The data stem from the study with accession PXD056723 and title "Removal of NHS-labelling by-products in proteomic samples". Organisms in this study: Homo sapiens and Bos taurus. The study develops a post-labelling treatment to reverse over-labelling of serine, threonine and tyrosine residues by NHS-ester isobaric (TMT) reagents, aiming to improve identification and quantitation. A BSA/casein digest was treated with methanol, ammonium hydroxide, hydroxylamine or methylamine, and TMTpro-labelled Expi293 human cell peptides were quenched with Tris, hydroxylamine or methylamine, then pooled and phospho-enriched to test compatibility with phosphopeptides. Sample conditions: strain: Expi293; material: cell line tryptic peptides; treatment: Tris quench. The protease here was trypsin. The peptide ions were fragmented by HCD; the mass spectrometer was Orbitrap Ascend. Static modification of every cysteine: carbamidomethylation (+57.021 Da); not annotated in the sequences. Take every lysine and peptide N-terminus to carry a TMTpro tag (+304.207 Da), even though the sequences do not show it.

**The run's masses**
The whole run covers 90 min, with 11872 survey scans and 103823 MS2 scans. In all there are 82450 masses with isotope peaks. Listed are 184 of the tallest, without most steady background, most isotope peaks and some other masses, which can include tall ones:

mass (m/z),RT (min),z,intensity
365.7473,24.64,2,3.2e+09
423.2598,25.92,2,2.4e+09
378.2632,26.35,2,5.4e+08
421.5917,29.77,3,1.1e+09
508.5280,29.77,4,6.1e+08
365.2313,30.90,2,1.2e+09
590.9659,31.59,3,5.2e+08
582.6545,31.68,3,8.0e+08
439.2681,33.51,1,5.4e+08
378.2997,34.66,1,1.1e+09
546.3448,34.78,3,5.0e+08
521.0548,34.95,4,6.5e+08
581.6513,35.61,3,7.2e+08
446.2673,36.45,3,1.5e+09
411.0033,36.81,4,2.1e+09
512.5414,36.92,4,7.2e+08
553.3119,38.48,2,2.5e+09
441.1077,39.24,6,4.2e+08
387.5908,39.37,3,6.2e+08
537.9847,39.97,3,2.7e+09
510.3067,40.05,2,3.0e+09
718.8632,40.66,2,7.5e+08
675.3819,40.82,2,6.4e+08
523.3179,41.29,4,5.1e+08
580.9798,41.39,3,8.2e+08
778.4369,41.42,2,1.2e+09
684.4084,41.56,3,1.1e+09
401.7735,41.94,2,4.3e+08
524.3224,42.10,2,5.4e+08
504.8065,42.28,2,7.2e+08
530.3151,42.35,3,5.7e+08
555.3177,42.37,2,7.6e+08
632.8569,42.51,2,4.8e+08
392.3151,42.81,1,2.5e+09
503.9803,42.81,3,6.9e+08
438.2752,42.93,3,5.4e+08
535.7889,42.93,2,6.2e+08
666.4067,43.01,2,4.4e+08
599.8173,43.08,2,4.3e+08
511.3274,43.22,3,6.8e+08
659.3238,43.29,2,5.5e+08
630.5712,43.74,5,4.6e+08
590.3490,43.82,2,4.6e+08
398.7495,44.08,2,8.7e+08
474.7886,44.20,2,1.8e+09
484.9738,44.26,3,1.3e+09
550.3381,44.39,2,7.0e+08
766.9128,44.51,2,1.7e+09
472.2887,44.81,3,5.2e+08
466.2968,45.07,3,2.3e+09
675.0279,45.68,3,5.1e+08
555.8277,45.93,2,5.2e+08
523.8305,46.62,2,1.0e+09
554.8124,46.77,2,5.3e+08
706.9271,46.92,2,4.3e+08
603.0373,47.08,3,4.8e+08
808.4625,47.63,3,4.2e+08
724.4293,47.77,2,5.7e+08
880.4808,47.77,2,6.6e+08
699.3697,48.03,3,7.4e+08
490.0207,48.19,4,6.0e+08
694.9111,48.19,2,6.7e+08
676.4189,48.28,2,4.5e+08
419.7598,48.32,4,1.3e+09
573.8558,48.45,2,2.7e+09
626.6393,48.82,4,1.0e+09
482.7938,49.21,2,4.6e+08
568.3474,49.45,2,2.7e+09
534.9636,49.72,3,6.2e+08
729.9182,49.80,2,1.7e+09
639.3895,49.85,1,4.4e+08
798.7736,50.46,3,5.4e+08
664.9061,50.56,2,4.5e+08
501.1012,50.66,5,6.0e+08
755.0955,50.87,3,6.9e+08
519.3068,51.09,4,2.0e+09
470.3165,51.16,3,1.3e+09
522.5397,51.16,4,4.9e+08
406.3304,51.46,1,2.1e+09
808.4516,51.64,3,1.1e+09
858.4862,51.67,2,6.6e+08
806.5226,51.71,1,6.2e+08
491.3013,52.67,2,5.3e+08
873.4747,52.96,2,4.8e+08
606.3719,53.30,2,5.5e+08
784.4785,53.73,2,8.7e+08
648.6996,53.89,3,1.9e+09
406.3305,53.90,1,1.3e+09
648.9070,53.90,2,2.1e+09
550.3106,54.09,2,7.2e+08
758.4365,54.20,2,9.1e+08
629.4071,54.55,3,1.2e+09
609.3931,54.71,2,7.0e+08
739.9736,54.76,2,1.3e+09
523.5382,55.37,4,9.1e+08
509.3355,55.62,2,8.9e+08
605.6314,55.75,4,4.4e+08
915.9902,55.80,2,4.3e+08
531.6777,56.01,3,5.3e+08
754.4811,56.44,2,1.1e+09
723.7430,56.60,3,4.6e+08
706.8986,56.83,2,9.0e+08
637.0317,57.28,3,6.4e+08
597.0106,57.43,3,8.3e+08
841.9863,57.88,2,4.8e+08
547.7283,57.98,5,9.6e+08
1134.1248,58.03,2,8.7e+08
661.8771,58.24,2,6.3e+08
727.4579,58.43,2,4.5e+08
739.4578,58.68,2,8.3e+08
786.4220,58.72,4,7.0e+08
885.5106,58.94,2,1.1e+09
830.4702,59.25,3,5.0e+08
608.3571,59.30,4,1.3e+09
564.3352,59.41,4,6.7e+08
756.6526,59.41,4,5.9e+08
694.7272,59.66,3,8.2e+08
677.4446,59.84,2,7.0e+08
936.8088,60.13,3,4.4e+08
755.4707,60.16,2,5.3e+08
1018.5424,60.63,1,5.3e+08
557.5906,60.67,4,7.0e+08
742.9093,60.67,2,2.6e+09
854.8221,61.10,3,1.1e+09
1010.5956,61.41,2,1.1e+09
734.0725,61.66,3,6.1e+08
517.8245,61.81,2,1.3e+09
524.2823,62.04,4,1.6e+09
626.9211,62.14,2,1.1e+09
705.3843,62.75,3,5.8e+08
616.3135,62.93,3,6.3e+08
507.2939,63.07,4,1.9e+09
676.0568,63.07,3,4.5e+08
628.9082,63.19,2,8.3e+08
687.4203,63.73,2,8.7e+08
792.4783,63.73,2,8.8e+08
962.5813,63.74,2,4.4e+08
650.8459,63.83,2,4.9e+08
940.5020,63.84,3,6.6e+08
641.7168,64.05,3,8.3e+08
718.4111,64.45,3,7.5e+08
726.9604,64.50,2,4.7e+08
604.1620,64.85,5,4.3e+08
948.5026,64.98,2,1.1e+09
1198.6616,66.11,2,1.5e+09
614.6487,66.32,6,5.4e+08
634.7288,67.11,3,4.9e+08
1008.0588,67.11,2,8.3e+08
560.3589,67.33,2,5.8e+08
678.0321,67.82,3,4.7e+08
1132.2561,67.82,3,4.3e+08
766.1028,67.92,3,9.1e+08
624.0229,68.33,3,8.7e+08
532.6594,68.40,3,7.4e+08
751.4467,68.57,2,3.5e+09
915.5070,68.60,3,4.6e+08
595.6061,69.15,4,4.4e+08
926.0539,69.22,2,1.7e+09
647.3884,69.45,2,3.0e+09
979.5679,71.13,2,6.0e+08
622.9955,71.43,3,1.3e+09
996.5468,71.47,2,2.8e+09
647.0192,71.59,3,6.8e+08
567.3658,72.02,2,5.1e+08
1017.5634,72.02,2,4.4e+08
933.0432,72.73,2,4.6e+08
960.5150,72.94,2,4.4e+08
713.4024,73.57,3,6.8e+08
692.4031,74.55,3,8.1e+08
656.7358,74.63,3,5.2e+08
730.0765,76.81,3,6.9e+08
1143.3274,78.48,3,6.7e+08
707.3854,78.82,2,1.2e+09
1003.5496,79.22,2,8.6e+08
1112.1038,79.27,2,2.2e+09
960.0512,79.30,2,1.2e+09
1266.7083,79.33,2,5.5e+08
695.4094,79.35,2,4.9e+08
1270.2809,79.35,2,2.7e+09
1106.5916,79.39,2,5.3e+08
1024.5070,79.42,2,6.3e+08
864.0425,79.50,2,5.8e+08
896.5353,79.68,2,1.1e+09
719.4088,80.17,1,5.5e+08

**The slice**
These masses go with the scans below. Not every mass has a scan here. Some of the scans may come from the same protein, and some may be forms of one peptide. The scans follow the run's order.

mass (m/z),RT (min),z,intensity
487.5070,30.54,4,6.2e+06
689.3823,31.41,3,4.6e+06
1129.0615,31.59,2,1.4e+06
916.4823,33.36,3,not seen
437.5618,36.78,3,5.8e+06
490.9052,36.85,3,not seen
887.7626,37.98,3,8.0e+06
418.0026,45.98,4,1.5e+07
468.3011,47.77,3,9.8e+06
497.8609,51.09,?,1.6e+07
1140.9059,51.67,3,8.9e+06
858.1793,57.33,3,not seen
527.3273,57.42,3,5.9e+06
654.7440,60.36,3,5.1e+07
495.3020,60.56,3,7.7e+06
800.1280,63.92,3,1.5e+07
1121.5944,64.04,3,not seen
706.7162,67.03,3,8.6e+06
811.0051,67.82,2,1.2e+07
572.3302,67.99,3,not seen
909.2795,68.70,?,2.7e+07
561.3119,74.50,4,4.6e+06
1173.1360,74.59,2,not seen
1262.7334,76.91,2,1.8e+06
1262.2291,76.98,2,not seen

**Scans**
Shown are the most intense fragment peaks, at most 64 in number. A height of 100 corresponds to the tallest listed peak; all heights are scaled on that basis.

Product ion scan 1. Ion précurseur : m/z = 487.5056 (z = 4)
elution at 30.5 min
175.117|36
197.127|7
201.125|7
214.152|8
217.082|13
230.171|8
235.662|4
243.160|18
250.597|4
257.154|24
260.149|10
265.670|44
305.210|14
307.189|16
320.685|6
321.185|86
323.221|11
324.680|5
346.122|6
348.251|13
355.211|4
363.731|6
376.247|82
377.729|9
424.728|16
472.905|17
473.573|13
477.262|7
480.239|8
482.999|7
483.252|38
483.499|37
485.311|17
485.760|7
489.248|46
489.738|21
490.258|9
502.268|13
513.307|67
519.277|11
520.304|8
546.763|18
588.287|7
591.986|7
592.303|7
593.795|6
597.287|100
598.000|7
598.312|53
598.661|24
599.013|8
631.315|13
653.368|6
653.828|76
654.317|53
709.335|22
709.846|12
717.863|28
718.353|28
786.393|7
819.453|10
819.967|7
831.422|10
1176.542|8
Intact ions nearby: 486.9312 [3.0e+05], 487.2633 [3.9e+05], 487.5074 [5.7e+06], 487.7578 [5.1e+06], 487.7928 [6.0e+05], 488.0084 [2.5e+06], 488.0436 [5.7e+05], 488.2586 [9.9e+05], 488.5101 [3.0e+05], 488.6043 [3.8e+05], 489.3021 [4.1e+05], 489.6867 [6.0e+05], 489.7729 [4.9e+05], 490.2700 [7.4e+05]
Candidate: AHQITDESLESTRR (confident, 99%)
Source protein: Synaptosomal-associated protein 23 (SNAP23, O00161)
Marked peaks:
175.117|36 = y1
197.127|7 = ?
201.125|7 = ?
214.152|8 = ?
217.082|13 = int. TD
230.171|8 = ?
235.662|4 = ?
243.160|18 = ?
250.597|4 = ?
257.154|24 = b2++
260.149|10 = y4++
265.670|44 = ?
305.210|14 = cleaved tag
307.189|16 = ?
320.685|6 = ?
321.185|86 = b3++
323.221|11 = ?
324.680|5 = y5++
346.122|6 = int. TDE
348.251|13 = a1
355.211|4 = ?
363.731|6 = ?
376.247|82 = b1
377.729|9 = b4++
424.728|16 = y7++
472.905|17 = ?
473.573|13 = ?
477.262|7 = ?
480.239|8 = y8-H2O++
482.999|7 = precursor-H2O++++
483.252|38 = precursor-NH3++++
483.499|37 = precursor-NH3++++ M+1
485.311|17 = a2
485.760|7 = b6++
489.248|46 = y8++
489.738|21 = ?
490.258|9 = ?
502.268|13 = y4-NH3
513.307|67 = b2
519.277|11 = ?
520.304|8 = ?
546.763|18 = y9++
588.287|7 = y10-H2O++
591.986|7 = ?
592.303|7 = ?
593.795|6 = b8++
597.287|100 = y10++
598.000|7 = ?
598.312|53 = ?
598.661|24 = ?
599.013|8 = ?
631.315|13 = y5-NH3
653.368|6 = ?
653.828|76 = y11++
654.317|53 = ?
709.335|22 = y12-NH3++
709.846|12 = ?
717.863|28 = y12++
718.353|28 = ?
786.393|7 = y13++
819.453|10 = ?
819.967|7 = ?
831.422|10 = y7-NH3
1176.542|8 = y10-NH3

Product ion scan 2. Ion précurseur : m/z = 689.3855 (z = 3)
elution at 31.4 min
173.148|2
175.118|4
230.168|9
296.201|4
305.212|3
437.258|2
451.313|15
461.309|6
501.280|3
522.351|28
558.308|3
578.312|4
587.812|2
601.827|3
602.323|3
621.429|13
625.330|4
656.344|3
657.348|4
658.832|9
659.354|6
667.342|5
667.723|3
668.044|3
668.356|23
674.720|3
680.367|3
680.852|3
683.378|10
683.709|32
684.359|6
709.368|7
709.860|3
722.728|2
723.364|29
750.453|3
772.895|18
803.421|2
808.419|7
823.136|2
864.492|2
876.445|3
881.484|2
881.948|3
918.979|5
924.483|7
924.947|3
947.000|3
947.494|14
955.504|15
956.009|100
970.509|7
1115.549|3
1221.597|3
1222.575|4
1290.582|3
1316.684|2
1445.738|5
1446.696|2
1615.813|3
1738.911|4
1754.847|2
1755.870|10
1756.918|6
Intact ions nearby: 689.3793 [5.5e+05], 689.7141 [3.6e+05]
Candidate: RPGVTGENSNEVAK (confident, 99%)
Source protein: Pogo transposable element with ZNF domain (POGZ, Q7Z3K3)
Marked peaks:
173.148|2 = ?
175.118|4 = ?
230.168|9 = ?
296.201|4 = ?
305.212|3 = cleaved tag
437.258|2 = ?
451.313|15 = y1
461.309|6 = b1
501.280|3 = b7++
522.351|28 = y2
558.308|3 = b8++
578.312|4 = ?
587.812|2 = ?
601.827|3 = b9++
602.323|3 = ?
621.429|13 = y3
625.330|4 = ?
656.344|3 = ?
657.348|4 = ?
658.832|9 = b10++
659.354|6 = ?
667.342|5 = ?
667.723|3 = ?
668.044|3 = ?
668.356|23 = ?
674.720|3 = ?
680.367|3 = ?
680.852|3 = ?
683.378|10 = precursor-H2O+++
683.709|32 = precursor-NH3+++
684.359|6 = ?
709.368|7 = ?
709.860|3 = ?
722.728|2 = ?
723.364|29 = b11++
750.453|3 = y4
772.895|18 = b12++
803.421|2 = y13++
808.419|7 = b13++
823.136|2 = ?
864.492|2 = y5
876.445|3 = ?
881.484|2 = ?
881.948|3 = ?
918.979|5 = ?
924.483|7 = ?
924.947|3 = ?
947.000|3 = ?
947.494|14 = ?
955.504|15 = ?
956.009|100 = ?
970.509|7 = ?
1115.549|3 = ?
1221.597|3 = ?
1222.575|4 = ?
1290.582|3 = ?
1316.684|2 = b10
1445.738|5 = b11
1446.696|2 = ?
1615.813|3 = b13
1738.911|4 = ?
1754.847|2 = ?
1755.870|10 = ?
1756.918|6 = ?

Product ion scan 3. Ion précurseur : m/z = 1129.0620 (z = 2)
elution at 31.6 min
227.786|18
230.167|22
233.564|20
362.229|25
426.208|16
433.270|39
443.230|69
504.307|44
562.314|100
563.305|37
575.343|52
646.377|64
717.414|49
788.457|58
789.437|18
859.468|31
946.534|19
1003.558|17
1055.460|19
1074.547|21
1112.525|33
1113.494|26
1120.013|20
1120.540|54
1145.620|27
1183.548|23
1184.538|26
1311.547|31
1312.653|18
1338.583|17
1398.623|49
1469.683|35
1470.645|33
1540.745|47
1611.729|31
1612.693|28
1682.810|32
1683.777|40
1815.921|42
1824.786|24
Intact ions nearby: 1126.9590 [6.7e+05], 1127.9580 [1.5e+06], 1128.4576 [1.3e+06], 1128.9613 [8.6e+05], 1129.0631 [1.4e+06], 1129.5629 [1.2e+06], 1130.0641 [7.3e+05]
Candidate: GAAAAAAASGAAGGGGGGAGAGAPGGGR (fairly confident, 90%)
Source protein: Integrator complex subunit 3 (INTS3, Q68E01)
Marked peaks:
227.786|18 = ?
230.167|22 = ?
233.564|20 = ?
362.229|25 = b1
426.208|16 = y5-NH3
433.270|39 = b2
443.230|69 = y5
504.307|44 = b3
562.314|100 = ?
563.305|37 = ?
575.343|52 = b4
646.377|64 = b5
717.414|49 = b6
788.457|58 = b7
789.437|18 = ?
859.468|31 = ?
946.534|19 = b9
1003.558|17 = b10
1055.460|19 = ?
1074.547|21 = ?
1112.525|33 = y16
1113.494|26 = ?
1120.013|20 = ?
1120.540|54 = precursor-NH3++
1145.620|27 = b12
1183.548|23 = y17
1184.538|26 = ?
1311.547|31 = ?
1312.653|18 = ?
1338.583|17 = ?
1398.623|49 = y20
1469.683|35 = y21
1470.645|33 = ?
1540.745|47 = y22
1611.729|31 = y23
1612.693|28 = ?
1682.810|32 = y24
1683.777|40 = ?
1815.921|42 = ?
1824.786|24 = ?

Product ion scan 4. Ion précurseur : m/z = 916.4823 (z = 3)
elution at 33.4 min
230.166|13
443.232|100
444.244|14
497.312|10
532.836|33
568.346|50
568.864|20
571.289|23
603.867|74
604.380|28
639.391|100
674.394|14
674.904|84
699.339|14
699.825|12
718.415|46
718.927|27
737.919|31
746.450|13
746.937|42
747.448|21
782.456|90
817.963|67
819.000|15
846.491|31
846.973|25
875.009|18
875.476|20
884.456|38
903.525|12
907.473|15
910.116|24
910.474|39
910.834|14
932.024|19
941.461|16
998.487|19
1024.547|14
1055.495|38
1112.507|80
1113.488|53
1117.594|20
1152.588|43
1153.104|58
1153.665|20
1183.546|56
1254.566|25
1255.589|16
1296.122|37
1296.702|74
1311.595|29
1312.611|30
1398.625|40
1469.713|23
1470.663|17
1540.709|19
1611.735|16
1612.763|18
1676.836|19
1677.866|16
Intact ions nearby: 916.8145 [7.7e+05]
Candidate: GKGAAAAAAASGAAGGGGGGAGAGAPGGGR with an M+1 precursor (confident, 99%)
Source protein: Integrator complex subunit 3 (INTS3, Q68E01)
Marked peaks:
230.166|13 = ?
443.232|100 = y5
444.244|14 = ?
497.312|10 = b5++
532.836|33 = b6++
568.346|50 = b7++
568.864|20 = ?
571.289|23 = y7
603.867|74 = b8++
604.380|28 = ?
639.391|100 = b9++
674.394|14 = ?
674.904|84 = b10++
699.339|14 = y9
699.825|12 = y20++
718.415|46 = b11++
718.927|27 = ?
737.919|31 = b12-H2O++
746.450|13 = ?
746.937|42 = b12++
747.448|21 = ?
782.456|90 = b13++
817.963|67 = b14++
819.000|15 = ?
846.491|31 = b15++
846.973|25 = ?
875.009|18 = b16++
875.476|20 = ?
884.456|38 = ?
903.525|12 = b17++
907.473|15 = ?
910.116|24 = ?
910.474|39 = precursor-NH3+++
910.834|14 = ?
932.024|19 = b18++
941.461|16 = y13
998.487|19 = y14
1024.547|14 = b21++
1055.495|38 = y15
1112.507|80 = y16
1113.488|53 = ?
1117.594|20 = ?
1152.588|43 = b25++
1153.104|58 = ?
1153.665|20 = ?
1183.546|56 = y17
1254.566|25 = y18
1255.589|16 = ?
1296.122|37 = ?
1296.702|74 = ?
1311.595|29 = y19
1312.611|30 = ?
1398.625|40 = y20
1469.713|23 = y21
1470.663|17 = ?
1540.709|19 = y22
1611.735|16 = y23
1612.763|18 = ?
1676.836|19 = ?
1677.866|16 = ?

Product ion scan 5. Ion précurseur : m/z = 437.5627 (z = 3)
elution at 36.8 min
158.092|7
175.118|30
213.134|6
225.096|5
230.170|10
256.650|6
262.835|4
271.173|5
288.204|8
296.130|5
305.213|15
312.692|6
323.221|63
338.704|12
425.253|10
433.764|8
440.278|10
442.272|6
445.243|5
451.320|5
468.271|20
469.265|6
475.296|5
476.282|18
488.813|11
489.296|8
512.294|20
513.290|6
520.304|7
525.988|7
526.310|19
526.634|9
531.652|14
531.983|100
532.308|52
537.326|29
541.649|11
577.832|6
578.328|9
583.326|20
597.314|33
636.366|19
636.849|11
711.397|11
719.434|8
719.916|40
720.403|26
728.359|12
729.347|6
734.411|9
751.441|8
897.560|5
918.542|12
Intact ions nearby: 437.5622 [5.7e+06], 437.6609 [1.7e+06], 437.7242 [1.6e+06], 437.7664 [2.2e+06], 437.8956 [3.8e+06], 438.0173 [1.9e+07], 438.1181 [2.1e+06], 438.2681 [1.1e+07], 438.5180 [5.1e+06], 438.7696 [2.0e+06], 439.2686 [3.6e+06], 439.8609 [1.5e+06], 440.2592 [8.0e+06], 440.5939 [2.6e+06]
Candidate: YEMASHLR (confident, 99%)
Source protein: Profilin-1 (PFN1, P07737)
Marked peaks:
158.092|7 = y1-NH3
175.118|30 = y1
213.134|6 = y3++
225.096|5 = ?
230.170|10 = ?
256.650|6 = y4++
262.835|4 = ?
271.173|5 = y2-NH3
288.204|8 = y2
296.130|5 = ?
305.213|15 = cleaved tag
312.692|6 = ?
323.221|63 = ?
338.704|12 = ?
425.253|10 = ?
433.764|8 = ?
440.278|10 = a1
442.272|6 = ?
445.243|5 = ?
451.320|5 = ?
468.271|20 = b1
469.265|6 = ?
475.296|5 = ?
476.282|18 = ?
488.813|11 = ?
489.296|8 = ?
512.294|20 = y4
513.290|6 = ?
520.304|7 = ?
525.988|7 = ?
526.310|19 = ?
526.634|9 = ?
531.652|14 = ?
531.983|100 = ?
532.308|52 = ?
537.326|29 = ?
541.649|11 = ?
577.832|6 = ?
578.328|9 = ?
583.326|20 = y5
597.314|33 = b2
636.366|19 = ?
636.849|11 = ?
711.397|11 = ?
719.434|8 = ?
719.916|40 = ?
720.403|26 = ?
728.359|12 = b3
729.347|6 = ?
734.411|9 = ?
751.441|8 = ?
897.560|5 = ?
918.542|12 = ?

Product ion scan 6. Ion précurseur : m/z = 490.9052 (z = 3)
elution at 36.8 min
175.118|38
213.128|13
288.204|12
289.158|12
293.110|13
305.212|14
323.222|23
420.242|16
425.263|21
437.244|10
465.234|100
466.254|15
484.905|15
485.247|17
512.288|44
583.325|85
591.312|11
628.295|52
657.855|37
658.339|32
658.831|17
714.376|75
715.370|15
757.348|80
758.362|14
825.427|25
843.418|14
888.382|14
Against scan 5, this peptide measures about 160.03 Da heavier. Recurring here: that scan's y1, y2, y4 and y5. Shifted by that mass: that scan's b2 to 757.348 (b3 here), b3 to 888.382 (b4 here).
Candidate: CYEMASHLR (confident, 99%)
Source protein: Profilin-1 (PFN1, P07737)
Marked peaks:
175.118|38 = y1
213.128|13 = ?
288.204|12 = y2
289.158|12 = ?
293.110|13 = ?
305.212|14 = cleaved tag
323.222|23 = ?
420.242|16 = ?
425.263|21 = y3
437.244|10 = a1
465.234|100 = ?
466.254|15 = ?
484.905|15 = precursor-H2O+++
485.247|17 = ?
512.288|44 = y4
583.325|85 = y5
591.312|11 = ?
628.295|52 = ?
657.855|37 = ?
658.339|32 = ?
658.831|17 = ?
714.376|75 = y6
715.370|15 = ?
757.348|80 = b3
758.362|14 = ?
825.427|25 = ?
843.418|14 = y7
888.382|14 = b4

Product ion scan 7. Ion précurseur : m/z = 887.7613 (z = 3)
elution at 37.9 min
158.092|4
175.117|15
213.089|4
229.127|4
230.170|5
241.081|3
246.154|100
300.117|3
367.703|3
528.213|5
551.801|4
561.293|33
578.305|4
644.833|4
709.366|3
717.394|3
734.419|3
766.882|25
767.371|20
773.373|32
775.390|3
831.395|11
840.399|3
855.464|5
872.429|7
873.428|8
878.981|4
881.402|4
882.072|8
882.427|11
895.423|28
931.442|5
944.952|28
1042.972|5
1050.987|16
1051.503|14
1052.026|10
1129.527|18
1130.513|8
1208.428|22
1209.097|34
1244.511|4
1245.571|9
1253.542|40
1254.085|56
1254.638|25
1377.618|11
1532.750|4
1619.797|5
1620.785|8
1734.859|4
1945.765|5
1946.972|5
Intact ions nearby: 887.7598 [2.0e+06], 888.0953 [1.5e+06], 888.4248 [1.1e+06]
Candidate: SGERPVTAGEEDEQVPDSIDAR (confident, 99%)
Source protein: Cytosolic iron-sulfur assembly component 2B (CIAO2B, Q9Y3D0)
Marked peaks:
158.092|4 = y1-NH3
175.117|15 = y1
213.089|4 = ?
229.127|4 = y2-NH3
230.170|5 = ?
241.081|3 = ?
246.154|100 = y2
300.117|3 = int. PDS
367.703|3 = b4++
528.213|5 = ?
551.801|4 = b8++
561.293|33 = y5
578.305|4 = b3
644.833|4 = b10++
709.366|3 = b11++
717.394|3 = b4-NH3
734.419|3 = b4
766.882|25 = b12++
767.371|20 = ?
773.373|32 = y7
775.390|3 = ?
831.395|11 = b13++
840.399|3 = ?
855.464|5 = ?
872.429|7 = y8
873.428|8 = y8 M+1
878.981|4 = ?
881.402|4 = ?
882.072|8 = precursor-NH3+++
882.427|11 = ?
895.423|28 = b14++
931.442|5 = ?
944.952|28 = b15++
1042.972|5 = ?
1050.987|16 = b17++
1051.503|14 = ?
1052.026|10 = ?
1129.527|18 = y10
1130.513|8 = ?
1208.428|22 = ?
1209.097|34 = ?
1244.511|4 = ?
1245.571|9 = ?
1253.542|40 = ?
1254.085|56 = ?
1254.638|25 = ?
1377.618|11 = ?
1532.750|4 = b12
1619.797|5 = ?
1620.785|8 = ?
1734.859|4 = ?
1945.765|5 = ?
1946.972|5 = ?

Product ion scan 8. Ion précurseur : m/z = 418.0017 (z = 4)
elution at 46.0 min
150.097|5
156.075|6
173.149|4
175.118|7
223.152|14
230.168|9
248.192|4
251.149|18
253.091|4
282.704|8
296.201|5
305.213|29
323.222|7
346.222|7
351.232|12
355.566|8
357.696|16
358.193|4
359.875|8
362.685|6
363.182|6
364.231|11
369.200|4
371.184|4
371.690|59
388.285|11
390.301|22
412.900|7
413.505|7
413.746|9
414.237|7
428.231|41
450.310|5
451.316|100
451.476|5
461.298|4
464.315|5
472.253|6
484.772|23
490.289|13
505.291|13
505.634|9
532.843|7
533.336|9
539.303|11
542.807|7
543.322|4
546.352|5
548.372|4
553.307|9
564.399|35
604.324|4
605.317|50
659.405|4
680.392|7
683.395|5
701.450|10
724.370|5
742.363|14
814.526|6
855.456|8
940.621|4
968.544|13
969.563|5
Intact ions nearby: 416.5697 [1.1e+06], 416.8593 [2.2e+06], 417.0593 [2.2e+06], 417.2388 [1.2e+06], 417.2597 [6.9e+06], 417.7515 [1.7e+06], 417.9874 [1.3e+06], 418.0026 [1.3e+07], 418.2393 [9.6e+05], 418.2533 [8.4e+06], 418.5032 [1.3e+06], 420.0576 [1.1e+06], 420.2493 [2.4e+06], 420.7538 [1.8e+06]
Candidate: NADHLLHLK (confident, 99%)
Source protein: U3 small nucleolar RNA-associated protein 4 homolog (UTP4, Q969X6)
Marked peaks:
150.097|5 = ?
156.075|6 = ?
173.149|4 = ?
175.118|7 = ?
223.152|14 = int. HL-CO
230.168|9 = ?
248.192|4 = ?
251.149|18 = int. HL
253.091|4 = int. DH
282.704|8 = y2++
296.201|5 = ?
305.213|29 = cleaved tag
323.222|7 = ?
346.222|7 = ?
351.232|12 = y3++
355.566|8 = y6+++
357.696|16 = ?
358.193|4 = ?
359.875|8 = ?
362.685|6 = b4-H2O++
363.182|6 = b4-NH3++
364.231|11 = int. HLL
369.200|4 = b7+++
371.184|4 = ?
371.690|59 = b4++
388.285|11 = ?
390.301|22 = ?
412.900|7 = ?
413.505|7 = precursor-H2O++++
413.746|9 = precursor-NH3++++
414.237|7 = ?
428.231|41 = b5++
450.310|5 = ?
451.316|100 = y1
451.476|5 = ?
461.298|4 = ?
464.315|5 = y5++
472.253|6 = ?
484.772|23 = b6++
490.289|13 = b2
505.291|13 = ?
505.634|9 = ?
532.843|7 = y6++
533.336|9 = ?
539.303|11 = ?
542.807|7 = ?
543.322|4 = ?
546.352|5 = ?
548.372|4 = ?
553.307|9 = b7++
564.399|35 = y2
604.324|4 = ?
605.317|50 = b3
659.405|4 = ?
680.392|7 = ?
683.395|5 = ?
701.450|10 = y3
724.370|5 = b4-H2O
742.363|14 = ?
814.526|6 = ?
855.456|8 = b5
940.621|4 = ?
968.544|13 = b6
969.563|5 = ?

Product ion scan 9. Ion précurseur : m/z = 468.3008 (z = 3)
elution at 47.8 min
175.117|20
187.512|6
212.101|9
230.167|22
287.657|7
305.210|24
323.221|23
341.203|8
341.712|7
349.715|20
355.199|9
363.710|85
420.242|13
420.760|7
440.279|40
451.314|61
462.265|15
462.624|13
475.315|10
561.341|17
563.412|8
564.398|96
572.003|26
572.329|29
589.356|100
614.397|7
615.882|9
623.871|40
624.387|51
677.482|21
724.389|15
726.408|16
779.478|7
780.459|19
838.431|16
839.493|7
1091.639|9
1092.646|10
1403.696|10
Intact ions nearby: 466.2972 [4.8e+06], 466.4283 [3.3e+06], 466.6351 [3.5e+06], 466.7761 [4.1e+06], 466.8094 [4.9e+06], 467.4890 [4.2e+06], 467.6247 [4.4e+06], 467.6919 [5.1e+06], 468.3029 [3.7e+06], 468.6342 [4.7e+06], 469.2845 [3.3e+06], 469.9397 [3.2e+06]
Candidate: GINHLLK (fairly confident, 95%)
Source protein: DNA primase small subunit (PRIM1, P49642)
Marked peaks:
175.117|20 = ?
187.512|6 = ?
212.101|9 = ?
230.167|22 = ?
287.657|7 = ?
305.210|24 = cleaved tag
323.221|23 = ?
341.203|8 = ?
341.712|7 = ?
349.715|20 = ?
355.199|9 = b4-NH3++
363.710|85 = b4++
420.242|13 = ?
420.760|7 = ?
440.279|40 = ?
451.314|61 = y1
462.265|15 = ?
462.624|13 = precursor-NH3+++
475.315|10 = b2
561.341|17 = ?
563.412|8 = ?
564.398|96 = y2
572.003|26 = ?
572.329|29 = b3-NH3
589.356|100 = b3
614.397|7 = ?
615.882|9 = ?
623.871|40 = ?
624.387|51 = ?
677.482|21 = y3
724.389|15 = ?
726.408|16 = b4
779.478|7 = ?
780.459|19 = ?
838.431|16 = ?
839.493|7 = b5
1091.639|9 = ?
1092.646|10 = ?
1403.696|10 = ?

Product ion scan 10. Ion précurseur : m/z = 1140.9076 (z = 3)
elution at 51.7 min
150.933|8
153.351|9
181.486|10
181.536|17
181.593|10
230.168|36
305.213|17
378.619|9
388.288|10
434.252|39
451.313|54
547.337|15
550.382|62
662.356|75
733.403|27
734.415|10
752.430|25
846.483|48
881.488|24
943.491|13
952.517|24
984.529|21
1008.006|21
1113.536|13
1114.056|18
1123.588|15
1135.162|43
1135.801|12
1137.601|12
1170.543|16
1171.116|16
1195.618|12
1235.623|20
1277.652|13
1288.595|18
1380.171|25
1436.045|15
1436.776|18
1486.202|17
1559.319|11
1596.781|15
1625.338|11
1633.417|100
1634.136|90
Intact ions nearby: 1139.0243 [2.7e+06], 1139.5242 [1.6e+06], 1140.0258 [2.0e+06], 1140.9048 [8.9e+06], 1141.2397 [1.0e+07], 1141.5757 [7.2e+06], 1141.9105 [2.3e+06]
Candidate: ELDAISTNEEEKEENEAESDVK (confident, 99%)
Source protein: DNA primase small subunit (PRIM1, P49642)
Marked peaks:
150.933|8 = ?
153.351|9 = ?
181.486|10 = ?
181.536|17 = ?
181.593|10 = ?
230.168|36 = ?
305.213|17 = cleaved tag
378.619|9 = ?
388.288|10 = ?
434.252|39 = b1
451.313|54 = y1
547.337|15 = b2
550.382|62 = y2
662.356|75 = b3
733.403|27 = b4
734.415|10 = y4-H2O
752.430|25 = y4
846.483|48 = b5
881.488|24 = y5
943.491|13 = y11++
952.517|24 = y6
984.529|21 = b12++
1008.006|21 = y12++
1113.536|13 = b14++
1114.056|18 = ?
1123.588|15 = ?
1135.162|43 = ?
1135.801|12 = ?
1137.601|12 = ?
1170.543|16 = ?
1171.116|16 = ?
1195.618|12 = y8
1235.623|20 = y16-H2O++
1277.652|13 = b9
1288.595|18 = ?
1380.171|25 = y19++
1436.045|15 = ?
1436.776|18 = ?
1486.202|17 = ?
1559.319|11 = ?
1596.781|15 = ?
1625.338|11 = ?
1633.417|100 = ?
1634.136|90 = ?

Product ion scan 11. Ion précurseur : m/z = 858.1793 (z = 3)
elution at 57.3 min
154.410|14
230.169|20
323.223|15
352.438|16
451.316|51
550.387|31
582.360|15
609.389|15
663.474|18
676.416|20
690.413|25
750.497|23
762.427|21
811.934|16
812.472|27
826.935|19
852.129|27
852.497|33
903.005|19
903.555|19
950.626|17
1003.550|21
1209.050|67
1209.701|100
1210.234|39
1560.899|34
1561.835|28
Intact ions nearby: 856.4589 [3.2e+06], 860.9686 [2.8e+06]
Candidate: KQLGQSEGSVSLSLVK (fairly confident, 90%)
Source protein: RNA exonuclease 4 (REXO4, Q9GZR2)
Marked peaks:
154.410|14 = ?
230.169|20 = ?
323.223|15 = ?
352.438|16 = ?
451.316|51 = y1
550.387|31 = y2
582.360|15 = ?
609.389|15 = ?
663.474|18 = y3
676.416|20 = ?
690.413|25 = b7++
750.497|23 = y4
762.427|21 = b9++
811.934|16 = ?
812.472|27 = ?
826.935|19 = ?
852.129|27 = ?
852.497|33 = precursor-NH3+++
903.005|19 = ?
903.555|19 = ?
950.626|17 = y6
1003.550|21 = ?
1209.050|67 = ?
1209.701|100 = ?
1210.234|39 = ?
1560.899|34 = ?
1561.835|28 = ?

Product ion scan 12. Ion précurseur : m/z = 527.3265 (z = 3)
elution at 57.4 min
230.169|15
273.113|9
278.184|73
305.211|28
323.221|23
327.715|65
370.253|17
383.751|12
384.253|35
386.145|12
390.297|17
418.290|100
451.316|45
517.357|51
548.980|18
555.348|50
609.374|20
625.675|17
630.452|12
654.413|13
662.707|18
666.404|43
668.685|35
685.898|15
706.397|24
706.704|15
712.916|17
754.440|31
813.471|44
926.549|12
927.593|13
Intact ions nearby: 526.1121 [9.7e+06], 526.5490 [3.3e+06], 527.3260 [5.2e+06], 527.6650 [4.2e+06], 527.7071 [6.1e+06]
Candidate: LHVIFGGTK (confident, 99%)
Source protein: Endoplasmic reticulum transmembrane helix translocase (ATP13A1, Q9HD20)
Marked peaks:
230.169|15 = ?
273.113|9 = ?
278.184|73 = b2++
305.211|28 = cleaved tag
323.221|23 = ?
327.715|65 = b3++
370.253|17 = ?
383.751|12 = ?
384.253|35 = b4++
386.145|12 = ?
390.297|17 = a1
418.290|100 = b1
451.316|45 = y1
517.357|51 = ?
548.980|18 = ?
555.348|50 = b2
609.374|20 = y3
625.675|17 = ?
630.452|12 = ?
654.413|13 = b3
662.707|18 = ?
666.404|43 = y4
668.685|35 = ?
685.898|15 = ?
706.397|24 = ?
706.704|15 = ?
712.916|17 = ?
754.440|31 = ?
813.471|44 = y5
926.549|12 = y6
927.593|13 = ?

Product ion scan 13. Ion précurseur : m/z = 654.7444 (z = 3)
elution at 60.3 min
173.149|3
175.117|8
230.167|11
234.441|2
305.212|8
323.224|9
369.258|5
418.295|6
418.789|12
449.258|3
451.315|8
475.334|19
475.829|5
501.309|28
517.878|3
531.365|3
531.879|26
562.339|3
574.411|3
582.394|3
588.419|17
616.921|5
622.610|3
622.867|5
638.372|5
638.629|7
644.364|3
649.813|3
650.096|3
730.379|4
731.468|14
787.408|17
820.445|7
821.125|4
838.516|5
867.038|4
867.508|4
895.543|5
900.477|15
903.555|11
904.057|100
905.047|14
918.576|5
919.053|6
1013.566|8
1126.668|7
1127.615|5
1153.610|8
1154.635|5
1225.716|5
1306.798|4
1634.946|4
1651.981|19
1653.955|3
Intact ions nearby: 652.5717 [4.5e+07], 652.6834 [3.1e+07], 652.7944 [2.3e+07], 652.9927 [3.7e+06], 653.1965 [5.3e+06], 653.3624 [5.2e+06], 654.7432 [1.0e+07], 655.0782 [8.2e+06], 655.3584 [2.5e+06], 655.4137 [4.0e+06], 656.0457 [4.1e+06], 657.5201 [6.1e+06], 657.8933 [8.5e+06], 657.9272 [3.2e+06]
Candidate: KVLIIGGGDGGVLR (confident, 99%)
Source protein: Spermidine synthase (SRM, P19623)
Marked peaks:
173.149|3 = ?
175.117|8 = y1
230.167|11 = ?
234.441|2 = ?
305.212|8 = cleaved tag
323.224|9 = ?
369.258|5 = b1++
418.295|6 = ?
418.789|12 = b2++
449.258|3 = ?
451.315|8 = ?
475.334|19 = b3++
475.829|5 = ?
501.309|28 = y5
517.878|3 = ?
531.365|3 = ?
531.879|26 = b4++
562.339|3 = ?
574.411|3 = ?
582.394|3 = ?
588.419|17 = b5++
616.921|5 = b6++
622.610|3 = ?
622.867|5 = ?
638.372|5 = ?
638.629|7 = ?
644.364|3 = ?
649.813|3 = ?
650.096|3 = ?
730.379|4 = y8
731.468|14 = b9++
787.408|17 = y9
820.445|7 = ?
821.125|4 = ?
838.516|5 = ?
867.038|4 = ?
867.508|4 = ?
895.543|5 = ?
900.477|15 = y10
903.555|11 = ?
904.057|100 = ?
905.047|14 = ?
918.576|5 = ?
919.053|6 = ?
1013.566|8 = y11
1126.668|7 = ?
1127.615|5 = ?
1153.610|8 = ?
1154.635|5 = ?
1225.716|5 = y13
1306.798|4 = ?
1634.946|4 = ?
1651.981|19 = ?
1653.955|3 = ?

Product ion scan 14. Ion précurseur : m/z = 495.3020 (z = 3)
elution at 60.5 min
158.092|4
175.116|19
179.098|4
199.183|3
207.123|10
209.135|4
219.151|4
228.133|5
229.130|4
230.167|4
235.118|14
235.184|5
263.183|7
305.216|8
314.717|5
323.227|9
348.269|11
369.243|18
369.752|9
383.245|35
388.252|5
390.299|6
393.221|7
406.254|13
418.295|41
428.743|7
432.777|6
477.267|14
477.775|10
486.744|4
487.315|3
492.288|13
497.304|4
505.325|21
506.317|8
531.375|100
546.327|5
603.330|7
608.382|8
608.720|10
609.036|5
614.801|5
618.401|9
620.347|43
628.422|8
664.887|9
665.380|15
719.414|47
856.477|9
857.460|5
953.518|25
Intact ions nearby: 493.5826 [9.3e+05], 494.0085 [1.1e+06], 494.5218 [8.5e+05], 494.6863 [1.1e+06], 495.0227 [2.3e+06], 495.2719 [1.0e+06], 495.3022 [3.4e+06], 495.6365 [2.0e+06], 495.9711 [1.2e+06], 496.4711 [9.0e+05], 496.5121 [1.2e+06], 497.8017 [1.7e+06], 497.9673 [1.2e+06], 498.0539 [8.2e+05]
Candidate: LIPHVQVFAR (confident, 99%)
Source protein: Endoplasmic reticulum transmembrane helix translocase (ATP13A1, Q9HD20)
Marked peaks:
158.092|4 = y1-NH3
175.116|19 = y1
179.098|4 = ?
199.183|3 = ?
207.123|10 = int. PH-CO
209.135|4 = ?
219.151|4 = ?
228.133|5 = int. VQ
229.130|4 = y2-NH3
230.167|4 = ?
235.118|14 = int. PH
235.184|5 = ?
263.183|7 = ?
305.216|8 = ?
314.717|5 = ?
323.227|9 = ?
348.269|11 = ?
369.243|18 = ?
369.752|9 = ?
383.245|35 = b4++
388.252|5 = ?
390.299|6 = a1
393.221|7 = y3
406.254|13 = ?
418.295|41 = b1
428.743|7 = y7++
432.777|6 = b5++
477.267|14 = y8++
477.775|10 = ?
486.744|4 = ?
487.315|3 = ?
492.288|13 = y4
497.304|4 = ?
505.325|21 = ?
506.317|8 = ?
531.375|100 = b2
546.327|5 = ?
603.330|7 = y5-NH3
608.382|8 = ?
608.720|10 = ?
609.036|5 = ?
614.801|5 = ?
618.401|9 = ?
620.347|43 = y5
628.422|8 = b3
664.887|9 = ?
665.380|15 = ?
719.414|47 = y6
856.477|9 = y7
857.460|5 = ?
953.518|25 = y8

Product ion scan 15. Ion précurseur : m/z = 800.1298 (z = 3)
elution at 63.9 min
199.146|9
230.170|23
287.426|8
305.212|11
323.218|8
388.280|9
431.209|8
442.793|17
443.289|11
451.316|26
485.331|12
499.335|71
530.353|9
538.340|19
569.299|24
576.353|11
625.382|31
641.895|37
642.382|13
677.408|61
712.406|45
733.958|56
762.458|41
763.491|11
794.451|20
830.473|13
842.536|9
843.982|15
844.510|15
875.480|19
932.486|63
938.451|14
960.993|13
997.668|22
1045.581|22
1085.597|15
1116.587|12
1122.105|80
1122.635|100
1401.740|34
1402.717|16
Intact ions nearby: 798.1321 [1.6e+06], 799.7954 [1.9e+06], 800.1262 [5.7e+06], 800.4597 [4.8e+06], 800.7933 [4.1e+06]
Candidate: KFLPGMAIGYSSSK (confident, 99%)
Source protein: Spermidine synthase (SRM, P19623)
Marked peaks:
199.146|9 = ?
230.170|23 = ?
287.426|8 = ?
305.212|11 = cleaved tag
323.218|8 = ?
388.280|9 = ?
431.209|8 = ?
442.793|17 = b2++
443.289|11 = ?
451.316|26 = y1
485.331|12 = ?
499.335|71 = b3++
530.353|9 = ?
538.340|19 = y2
569.299|24 = ?
576.353|11 = ?
625.382|31 = y3
641.895|37 = b6++
642.382|13 = ?
677.408|61 = b7++
712.406|45 = y4
733.958|56 = b8++
762.458|41 = b9++
763.491|11 = ?
794.451|20 = precursor-NH3+++
830.473|13 = ?
842.536|9 = ?
843.982|15 = b10++
844.510|15 = ?
875.480|19 = y5
932.486|63 = y6
938.451|14 = ?
960.993|13 = ?
997.668|22 = b3
1045.581|22 = y7
1085.597|15 = ?
1116.587|12 = ?
1122.105|80 = ?
1122.635|100 = ?
1401.740|34 = y11
1402.717|16 = ?

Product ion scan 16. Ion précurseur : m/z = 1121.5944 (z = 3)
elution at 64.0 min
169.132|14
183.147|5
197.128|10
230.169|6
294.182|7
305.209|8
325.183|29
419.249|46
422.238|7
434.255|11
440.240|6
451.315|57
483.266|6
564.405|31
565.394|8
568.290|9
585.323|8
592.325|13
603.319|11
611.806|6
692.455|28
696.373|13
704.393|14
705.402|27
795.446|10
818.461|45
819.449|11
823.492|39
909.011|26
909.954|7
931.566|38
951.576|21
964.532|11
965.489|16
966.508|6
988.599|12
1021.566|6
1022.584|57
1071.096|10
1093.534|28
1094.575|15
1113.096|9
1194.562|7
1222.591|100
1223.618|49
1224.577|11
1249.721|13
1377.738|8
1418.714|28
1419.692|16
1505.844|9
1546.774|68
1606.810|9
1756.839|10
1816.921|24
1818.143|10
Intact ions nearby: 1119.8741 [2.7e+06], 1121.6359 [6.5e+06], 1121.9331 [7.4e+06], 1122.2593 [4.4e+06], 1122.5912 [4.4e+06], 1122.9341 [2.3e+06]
Candidate: NPSTNFQEPVQPLTQQQVAQMQLK (confident, 99%)
Source protein: Spermidine synthase (SRM, P19623)
Marked peaks:
169.132|14 = int. PV-CO
183.147|5 = ?
197.128|10 = int. PV
230.169|6 = ?
294.182|7 = ?
305.209|8 = ?
325.183|29 = int. PVQ
419.249|46 = b1
422.238|7 = int. PVQP
434.255|11 = ?
440.240|6 = ?
451.315|57 = y1
483.266|6 = ?
564.405|31 = y2
565.394|8 = ?
568.290|9 = ?
585.323|8 = b3-H2O
592.325|13 = ?
603.319|11 = ?
611.806|6 = ?
692.455|28 = y3
696.373|13 = ?
704.393|14 = b4
705.402|27 = ?
795.446|10 = y11-NH3++
818.461|45 = ?
819.449|11 = ?
823.492|39 = y4
909.011|26 = y13++
909.954|7 = ?
931.566|38 = ?
951.576|21 = y5
964.532|11 = y14-NH3++
965.489|16 = b6
966.508|6 = ?
988.599|12 = ?
1021.566|6 = ?
1022.584|57 = y6
1071.096|10 = y16++
1093.534|28 = b7
1094.575|15 = ?
1113.096|9 = ?
1194.562|7 = ?
1222.591|100 = b8
1223.618|49 = ?
1224.577|11 = ?
1249.721|13 = y8
1377.738|8 = ?
1418.714|28 = b10
1419.692|16 = ?
1505.844|9 = y10
1546.774|68 = b11
1606.810|9 = ?
1756.839|10 = ?
1816.921|24 = ?
1818.143|10 = ?

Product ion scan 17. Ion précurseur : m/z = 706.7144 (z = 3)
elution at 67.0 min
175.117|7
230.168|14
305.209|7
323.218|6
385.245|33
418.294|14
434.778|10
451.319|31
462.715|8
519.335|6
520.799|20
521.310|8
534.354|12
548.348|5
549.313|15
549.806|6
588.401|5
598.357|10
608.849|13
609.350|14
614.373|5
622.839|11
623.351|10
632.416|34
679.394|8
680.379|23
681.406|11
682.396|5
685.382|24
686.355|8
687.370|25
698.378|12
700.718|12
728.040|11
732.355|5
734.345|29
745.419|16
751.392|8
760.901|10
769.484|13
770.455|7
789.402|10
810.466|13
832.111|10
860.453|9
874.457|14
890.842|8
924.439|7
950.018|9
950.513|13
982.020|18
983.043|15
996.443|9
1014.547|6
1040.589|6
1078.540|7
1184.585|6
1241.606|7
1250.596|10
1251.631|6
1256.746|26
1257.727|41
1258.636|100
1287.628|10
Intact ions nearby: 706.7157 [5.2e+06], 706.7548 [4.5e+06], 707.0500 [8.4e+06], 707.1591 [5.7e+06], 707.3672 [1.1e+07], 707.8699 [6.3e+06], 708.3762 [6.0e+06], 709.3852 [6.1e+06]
Candidate: LTLHVGDGFEFM[Oxidation]K (confident, 99%)
Source protein: Spermidine synthase (SRM, P19623)
Marked peaks:
175.117|7 = ?
230.168|14 = ?
305.209|7 = ?
323.218|6 = ?
385.245|33 = b4++
418.294|14 = b1
434.778|10 = b5++
451.319|31 = y1
462.715|8 = ?
519.335|6 = b2
520.799|20 = b7++
521.310|8 = ?
534.354|12 = y2-CH4SO
548.348|5 = ?
549.313|15 = b8++
549.806|6 = ?
588.401|5 = ?
598.357|10 = y2
608.849|13 = ?
609.350|14 = ?
614.373|5 = ?
622.839|11 = b9++
623.351|10 = ?
632.416|34 = b3
679.394|8 = ?
680.379|23 = ?
681.406|11 = ?
682.396|5 = ?
685.382|24 = precursor-CH4SO+++
686.355|8 = ?
687.370|25 = b10++
698.378|12 = ?
700.718|12 = precursor-H2O+++
728.040|11 = ?
732.355|5 = ?
734.345|29 = ?
745.419|16 = y3
751.392|8 = ?
760.901|10 = b11++
769.484|13 = b4
770.455|7 = ?
789.402|10 = ?
810.466|13 = y4-CH4SO
832.111|10 = ?
860.453|9 = ?
874.457|14 = y4
890.842|8 = ?
924.439|7 = ?
950.018|9 = ?
950.513|13 = ?
982.020|18 = ?
983.043|15 = ?
996.443|9 = ?
1014.547|6 = y6-CH4SO
1040.589|6 = b7
1078.540|7 = y6
1184.585|6 = ?
1241.606|7 = ?
1250.596|10 = y8
1251.631|6 = ?
1256.746|26 = ?
1257.727|41 = ?
1258.636|100 = ?
1287.628|10 = ?

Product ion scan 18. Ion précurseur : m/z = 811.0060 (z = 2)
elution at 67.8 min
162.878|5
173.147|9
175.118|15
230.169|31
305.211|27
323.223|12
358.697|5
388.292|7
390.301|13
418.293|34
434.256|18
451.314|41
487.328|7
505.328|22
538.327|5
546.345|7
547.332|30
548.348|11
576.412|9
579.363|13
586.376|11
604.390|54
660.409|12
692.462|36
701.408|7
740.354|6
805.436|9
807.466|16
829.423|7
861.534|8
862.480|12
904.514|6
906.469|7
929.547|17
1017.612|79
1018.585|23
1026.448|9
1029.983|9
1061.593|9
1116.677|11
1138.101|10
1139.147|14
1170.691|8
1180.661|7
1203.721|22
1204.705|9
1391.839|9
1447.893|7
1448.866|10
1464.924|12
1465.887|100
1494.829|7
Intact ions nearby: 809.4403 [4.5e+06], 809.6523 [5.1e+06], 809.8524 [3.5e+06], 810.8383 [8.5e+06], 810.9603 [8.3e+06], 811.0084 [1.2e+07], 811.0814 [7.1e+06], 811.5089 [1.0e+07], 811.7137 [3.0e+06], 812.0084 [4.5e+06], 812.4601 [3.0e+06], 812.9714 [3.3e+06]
Candidate: ISVPIDLQK (confident, 99%)
Source protein: DNA primase small subunit (PRIM1, P49642)
Marked peaks:
162.878|5 = ?
173.147|9 = ?
175.118|15 = ?
230.169|31 = ?
305.211|27 = cleaved tag
323.223|12 = ?
358.697|5 = ?
388.292|7 = ?
390.301|13 = a1
418.293|34 = b1
434.256|18 = ?
451.314|41 = y1
487.328|7 = ?
505.328|22 = b2
538.327|5 = ?
546.345|7 = ?
547.332|30 = ?
548.348|11 = ?
576.412|9 = ?
579.363|13 = ?
586.376|11 = b3-H2O
604.390|54 = b3
660.409|12 = ?
692.462|36 = ?
701.408|7 = ?
740.354|6 = ?
805.436|9 = ?
807.466|16 = ?
829.423|7 = ?
861.534|8 = ?
862.480|12 = ?
904.514|6 = ?
906.469|7 = ?
929.547|17 = b6
1017.612|79 = y6
1018.585|23 = ?
1026.448|9 = ?
1029.983|9 = ?
1061.593|9 = ?
1116.677|11 = y7
1138.101|10 = ?
1139.147|14 = ?
1170.691|8 = b8
1180.661|7 = ?
1203.721|22 = y8
1204.705|9 = ?
1391.839|9 = ?
1447.893|7 = ?
1448.866|10 = ?
1464.924|12 = ?
1465.887|100 = ?
1494.829|7 = ?

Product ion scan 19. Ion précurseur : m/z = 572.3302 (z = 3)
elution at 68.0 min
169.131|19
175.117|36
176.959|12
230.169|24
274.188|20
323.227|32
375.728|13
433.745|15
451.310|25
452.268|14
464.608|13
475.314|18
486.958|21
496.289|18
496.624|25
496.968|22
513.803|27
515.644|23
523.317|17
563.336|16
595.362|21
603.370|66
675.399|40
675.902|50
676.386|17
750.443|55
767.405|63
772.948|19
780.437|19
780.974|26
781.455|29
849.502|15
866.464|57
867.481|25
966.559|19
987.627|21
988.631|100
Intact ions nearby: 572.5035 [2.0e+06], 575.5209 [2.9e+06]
Candidate: GLQFVVGDGLHLR (confident, 99%)
Source protein: E3 ubiquitin-protein ligase E3D (UBE3D, Q7Z6J8)
Marked peaks:
169.131|19 = ?
175.117|36 = y1
176.959|12 = ?
230.169|24 = ?
274.188|20 = ?
323.227|32 = ?
375.728|13 = ?
433.745|15 = y8++
451.310|25 = ?
452.268|14 = ?
464.608|13 = ?
475.314|18 = b2
486.958|21 = ?
496.289|18 = ?
496.624|25 = ?
496.968|22 = ?
513.803|27 = ?
515.644|23 = ?
523.317|17 = ?
563.336|16 = ?
595.362|21 = y5
603.370|66 = b3
675.399|40 = ?
675.902|50 = ?
676.386|17 = ?
750.443|55 = b4
767.405|63 = y7
772.948|19 = ?
780.437|19 = ?
780.974|26 = ?
781.455|29 = ?
849.502|15 = b5
866.464|57 = y8
867.481|25 = ?
966.559|19 = ?
987.627|21 = ?
988.631|100 = ?

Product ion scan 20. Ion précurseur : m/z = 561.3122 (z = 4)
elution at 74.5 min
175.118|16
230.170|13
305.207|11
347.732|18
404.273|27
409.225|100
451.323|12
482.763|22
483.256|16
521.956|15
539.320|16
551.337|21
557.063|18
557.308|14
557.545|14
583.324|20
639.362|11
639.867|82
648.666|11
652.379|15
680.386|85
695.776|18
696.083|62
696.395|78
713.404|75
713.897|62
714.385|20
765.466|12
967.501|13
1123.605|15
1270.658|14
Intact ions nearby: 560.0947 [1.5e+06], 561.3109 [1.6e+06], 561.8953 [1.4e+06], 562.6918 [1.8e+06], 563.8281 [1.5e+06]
Candidate: VFEHFLENLDKSR (confident, 99%)
Source protein: DNA primase small subunit (PRIM1, P49642)
Marked peaks:
175.118|16 = y1
230.170|13 = ?
305.207|11 = ?
347.732|18 = y3++
404.273|27 = b1
409.225|100 = b4++
451.323|12 = ?
482.763|22 = b5++
483.256|16 = ?
521.956|15 = ?
539.320|16 = ?
551.337|21 = ?
557.063|18 = precursor-NH3++++
557.308|14 = ?
557.545|14 = ?
583.324|20 = y7++
639.362|11 = ?
639.867|82 = y8++
648.666|11 = ?
652.379|15 = ?
680.386|85 = b3
695.776|18 = ?
696.083|62 = ?
696.395|78 = ?
713.404|75 = y9++
713.897|62 = ?
714.385|20 = ?
765.466|12 = ?
967.501|13 = ?
1123.605|15 = ?
1270.658|14 = ?

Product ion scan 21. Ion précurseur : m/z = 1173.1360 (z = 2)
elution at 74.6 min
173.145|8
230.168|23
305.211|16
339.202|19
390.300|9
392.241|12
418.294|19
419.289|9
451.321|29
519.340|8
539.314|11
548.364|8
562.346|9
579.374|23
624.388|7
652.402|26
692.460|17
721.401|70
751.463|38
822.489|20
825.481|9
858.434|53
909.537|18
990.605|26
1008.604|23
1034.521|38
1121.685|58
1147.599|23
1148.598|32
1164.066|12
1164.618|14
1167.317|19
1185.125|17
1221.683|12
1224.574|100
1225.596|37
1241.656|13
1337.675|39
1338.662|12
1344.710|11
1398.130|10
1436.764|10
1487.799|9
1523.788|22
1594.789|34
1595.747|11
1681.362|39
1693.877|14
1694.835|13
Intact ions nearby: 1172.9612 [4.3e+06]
Candidate: SFLVASVLPGPDGNINSPTR (fairly confident, 90%)
Source protein: Pogo transposable element with ZNF domain (POGZ, Q7Z3K3)
Marked peaks:
173.145|8 = ?
230.168|23 = ?
305.211|16 = cleaved tag
339.202|19 = ?
390.300|9 = ?
392.241|12 = b1
418.294|19 = ?
419.289|9 = ?
451.321|29 = ?
519.340|8 = ?
539.314|11 = b2
548.364|8 = ?
562.346|9 = ?
579.374|23 = ?
624.388|7 = ?
652.402|26 = b3
692.460|17 = ?
721.401|70 = ?
751.463|38 = b4
822.489|20 = b5
825.481|9 = ?
858.434|53 = y8
909.537|18 = b6
990.605|26 = b7-H2O
1008.604|23 = b7
1034.521|38 = ?
1121.685|58 = b8
1147.599|23 = ?
1148.598|32 = ?
1164.066|12 = ?
1164.618|14 = precursor-NH3++
1167.317|19 = ?
1185.125|17 = ?
1221.683|12 = ?
1224.574|100 = y12
1225.596|37 = ?
1241.656|13 = ?
1337.675|39 = y13
1338.662|12 = ?
1344.710|11 = ?
1398.130|10 = ?
1436.764|10 = y14
1487.799|9 = ?
1523.788|22 = y15
1594.789|34 = y16
1595.747|11 = ?
1681.362|39 = ?
1693.877|14 = y17
1694.835|13 = ?

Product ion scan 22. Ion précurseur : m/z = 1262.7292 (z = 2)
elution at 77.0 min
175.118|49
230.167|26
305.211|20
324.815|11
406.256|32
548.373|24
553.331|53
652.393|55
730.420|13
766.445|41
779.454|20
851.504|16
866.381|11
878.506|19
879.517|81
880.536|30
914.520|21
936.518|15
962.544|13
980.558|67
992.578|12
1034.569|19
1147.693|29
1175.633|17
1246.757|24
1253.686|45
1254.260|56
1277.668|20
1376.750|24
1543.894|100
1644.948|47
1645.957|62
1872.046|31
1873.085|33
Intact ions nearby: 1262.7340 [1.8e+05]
Candidate: TFVNITPAEVGVLVGKDR with an M+1 precursor (confident, 99%)
Source protein: Profilin-1 (PFN1, P07737)
Marked peaks:
175.118|49 = y1
230.167|26 = ?
305.211|20 = cleaved tag
324.815|11 = ?
406.256|32 = b1
548.373|24 = ?
553.331|53 = b2
652.393|55 = b3
730.420|13 = ?
766.445|41 = b4
779.454|20 = y4
851.504|16 = ?
866.381|11 = ?
878.506|19 = ?
879.517|81 = b5
880.536|30 = ?
914.520|21 = ?
936.518|15 = y15++
962.544|13 = b6-H2O
980.558|67 = b6
992.578|12 = ?
1034.569|19 = ?
1147.693|29 = y8
1175.633|17 = ?
1246.757|24 = y9
1253.686|45 = ?
1254.260|56 = ?
1277.668|20 = b9
1376.750|24 = b10
1543.894|100 = y12
1644.948|47 = y13
1645.957|62 = b13
1872.046|31 = y15
1873.085|33 = ?

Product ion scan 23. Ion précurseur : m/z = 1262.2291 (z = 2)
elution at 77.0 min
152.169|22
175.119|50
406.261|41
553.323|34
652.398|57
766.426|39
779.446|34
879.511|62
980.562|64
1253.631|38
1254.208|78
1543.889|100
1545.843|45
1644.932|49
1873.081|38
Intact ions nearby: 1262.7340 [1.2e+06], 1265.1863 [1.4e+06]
Candidate: TFVNITPAEVGVLVGKDR (fairly confident, 90%)
Source protein: Profilin-1 (PFN1, P07737)
Marked peaks:
152.169|22 = ?
175.119|50 = y1
406.261|41 = b1
553.323|34 = b2
652.398|57 = b3
766.426|39 = b4
779.446|34 = y4
879.511|62 = b5
980.562|64 = b6
1253.631|38 = ?
1254.208|78 = ?
1543.889|100 = y12
1545.843|45 = ?
1644.932|49 = y13
1873.081|38 = ?

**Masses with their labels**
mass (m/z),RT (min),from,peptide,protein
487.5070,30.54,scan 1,AHQITDESLESTRR,SNAP23
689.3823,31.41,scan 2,RPGVTGENSNEVAK,POGZ
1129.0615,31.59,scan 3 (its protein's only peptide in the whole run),GAAAAAAASGAAGGGGGGAGAGAPGGGR,INTS3 (rests on one peptide)
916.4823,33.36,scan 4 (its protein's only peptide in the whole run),GKGAAAAAAASGAAGGGGGGAGAGAPGGGR with an M+1 precursor,INTS3 (rests on one peptide)
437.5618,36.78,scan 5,YEMASHLR,PFN1
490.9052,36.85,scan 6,CYEMASHLR,PFN1
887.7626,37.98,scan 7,SGERPVTAGEEDEQVPDSIDAR,CIAO2B
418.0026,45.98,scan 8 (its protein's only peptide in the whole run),NADHLLHLK,UTP4 (rests on one peptide)
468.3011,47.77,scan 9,GINHLLK,PRIM1
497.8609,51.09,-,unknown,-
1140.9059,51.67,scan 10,ELDAISTNEEEKEENEAESDVK,PRIM1
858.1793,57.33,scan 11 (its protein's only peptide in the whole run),KQLGQSEGSVSLSLVK,REXO4 (rests on one peptide)
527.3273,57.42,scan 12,LHVIFGGTK,ATP13A1
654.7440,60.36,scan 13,KVLIIGGGDGGVLR,SRM
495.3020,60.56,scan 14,LIPHVQVFAR,ATP13A1
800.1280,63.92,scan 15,KFLPGMAIGYSSSK,SRM
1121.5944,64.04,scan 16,NPSTNFQEPVQPLTQQQVAQMQLK,SRM
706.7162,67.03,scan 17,LTLHVGDGFEFM[Oxidation]K,SRM
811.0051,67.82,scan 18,ISVPIDLQK,PRIM1
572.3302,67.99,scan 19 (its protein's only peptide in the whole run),GLQFVVGDGLHLR,UBE3D (rests on one peptide)
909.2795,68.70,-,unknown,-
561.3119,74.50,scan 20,VFEHFLENLDKSR,PRIM1
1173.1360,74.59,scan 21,SFLVASVLPGPDGNINSPTR,POGZ
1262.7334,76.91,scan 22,TFVNITPAEVGVLVGKDR with an M+1 precursor,PFN1
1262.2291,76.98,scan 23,TFVNITPAEVGVLVGKDR,PFN1

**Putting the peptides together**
- Scans 2 and 21: 2 peptides of Pogo transposable element with ZNF domain (POGZ, Q7Z3K3). These scans cover residues 306-319 and 1322-1341 of its 1410 residues.
- Scans 3 and 4: 2 peptides of Integrator complex subunit 3 (INTS3, Q68E01). These scans cover residues 6-35 of its 1043 residues.
- Scans 5, 6, 22 and 23: 3 peptides of Profilin-1 (PFN1, P07737). These scans cover residues 39-56 and 128-136 of its 140 residues.
- Scans 9, 10, 18 and 20: 4 peptides of DNA primase small subunit (PRIM1, P49642). These scans cover residues 312-318, 330-338, 356-377 and 394-406 of its 420 residues.
- Scans 12 and 14: 2 peptides of Endoplasmic reticulum transmembrane helix translocase (ATP13A1, Q9HD20). These scans cover residues 381-389 and 830-839 of its 1204 residues.
- Scans 13, 15, 16 and 17: 4 peptides of Spermidine synthase (SRM, P19623). These scans cover residues 96-109, 135-161 and 254-277 of its 302 residues.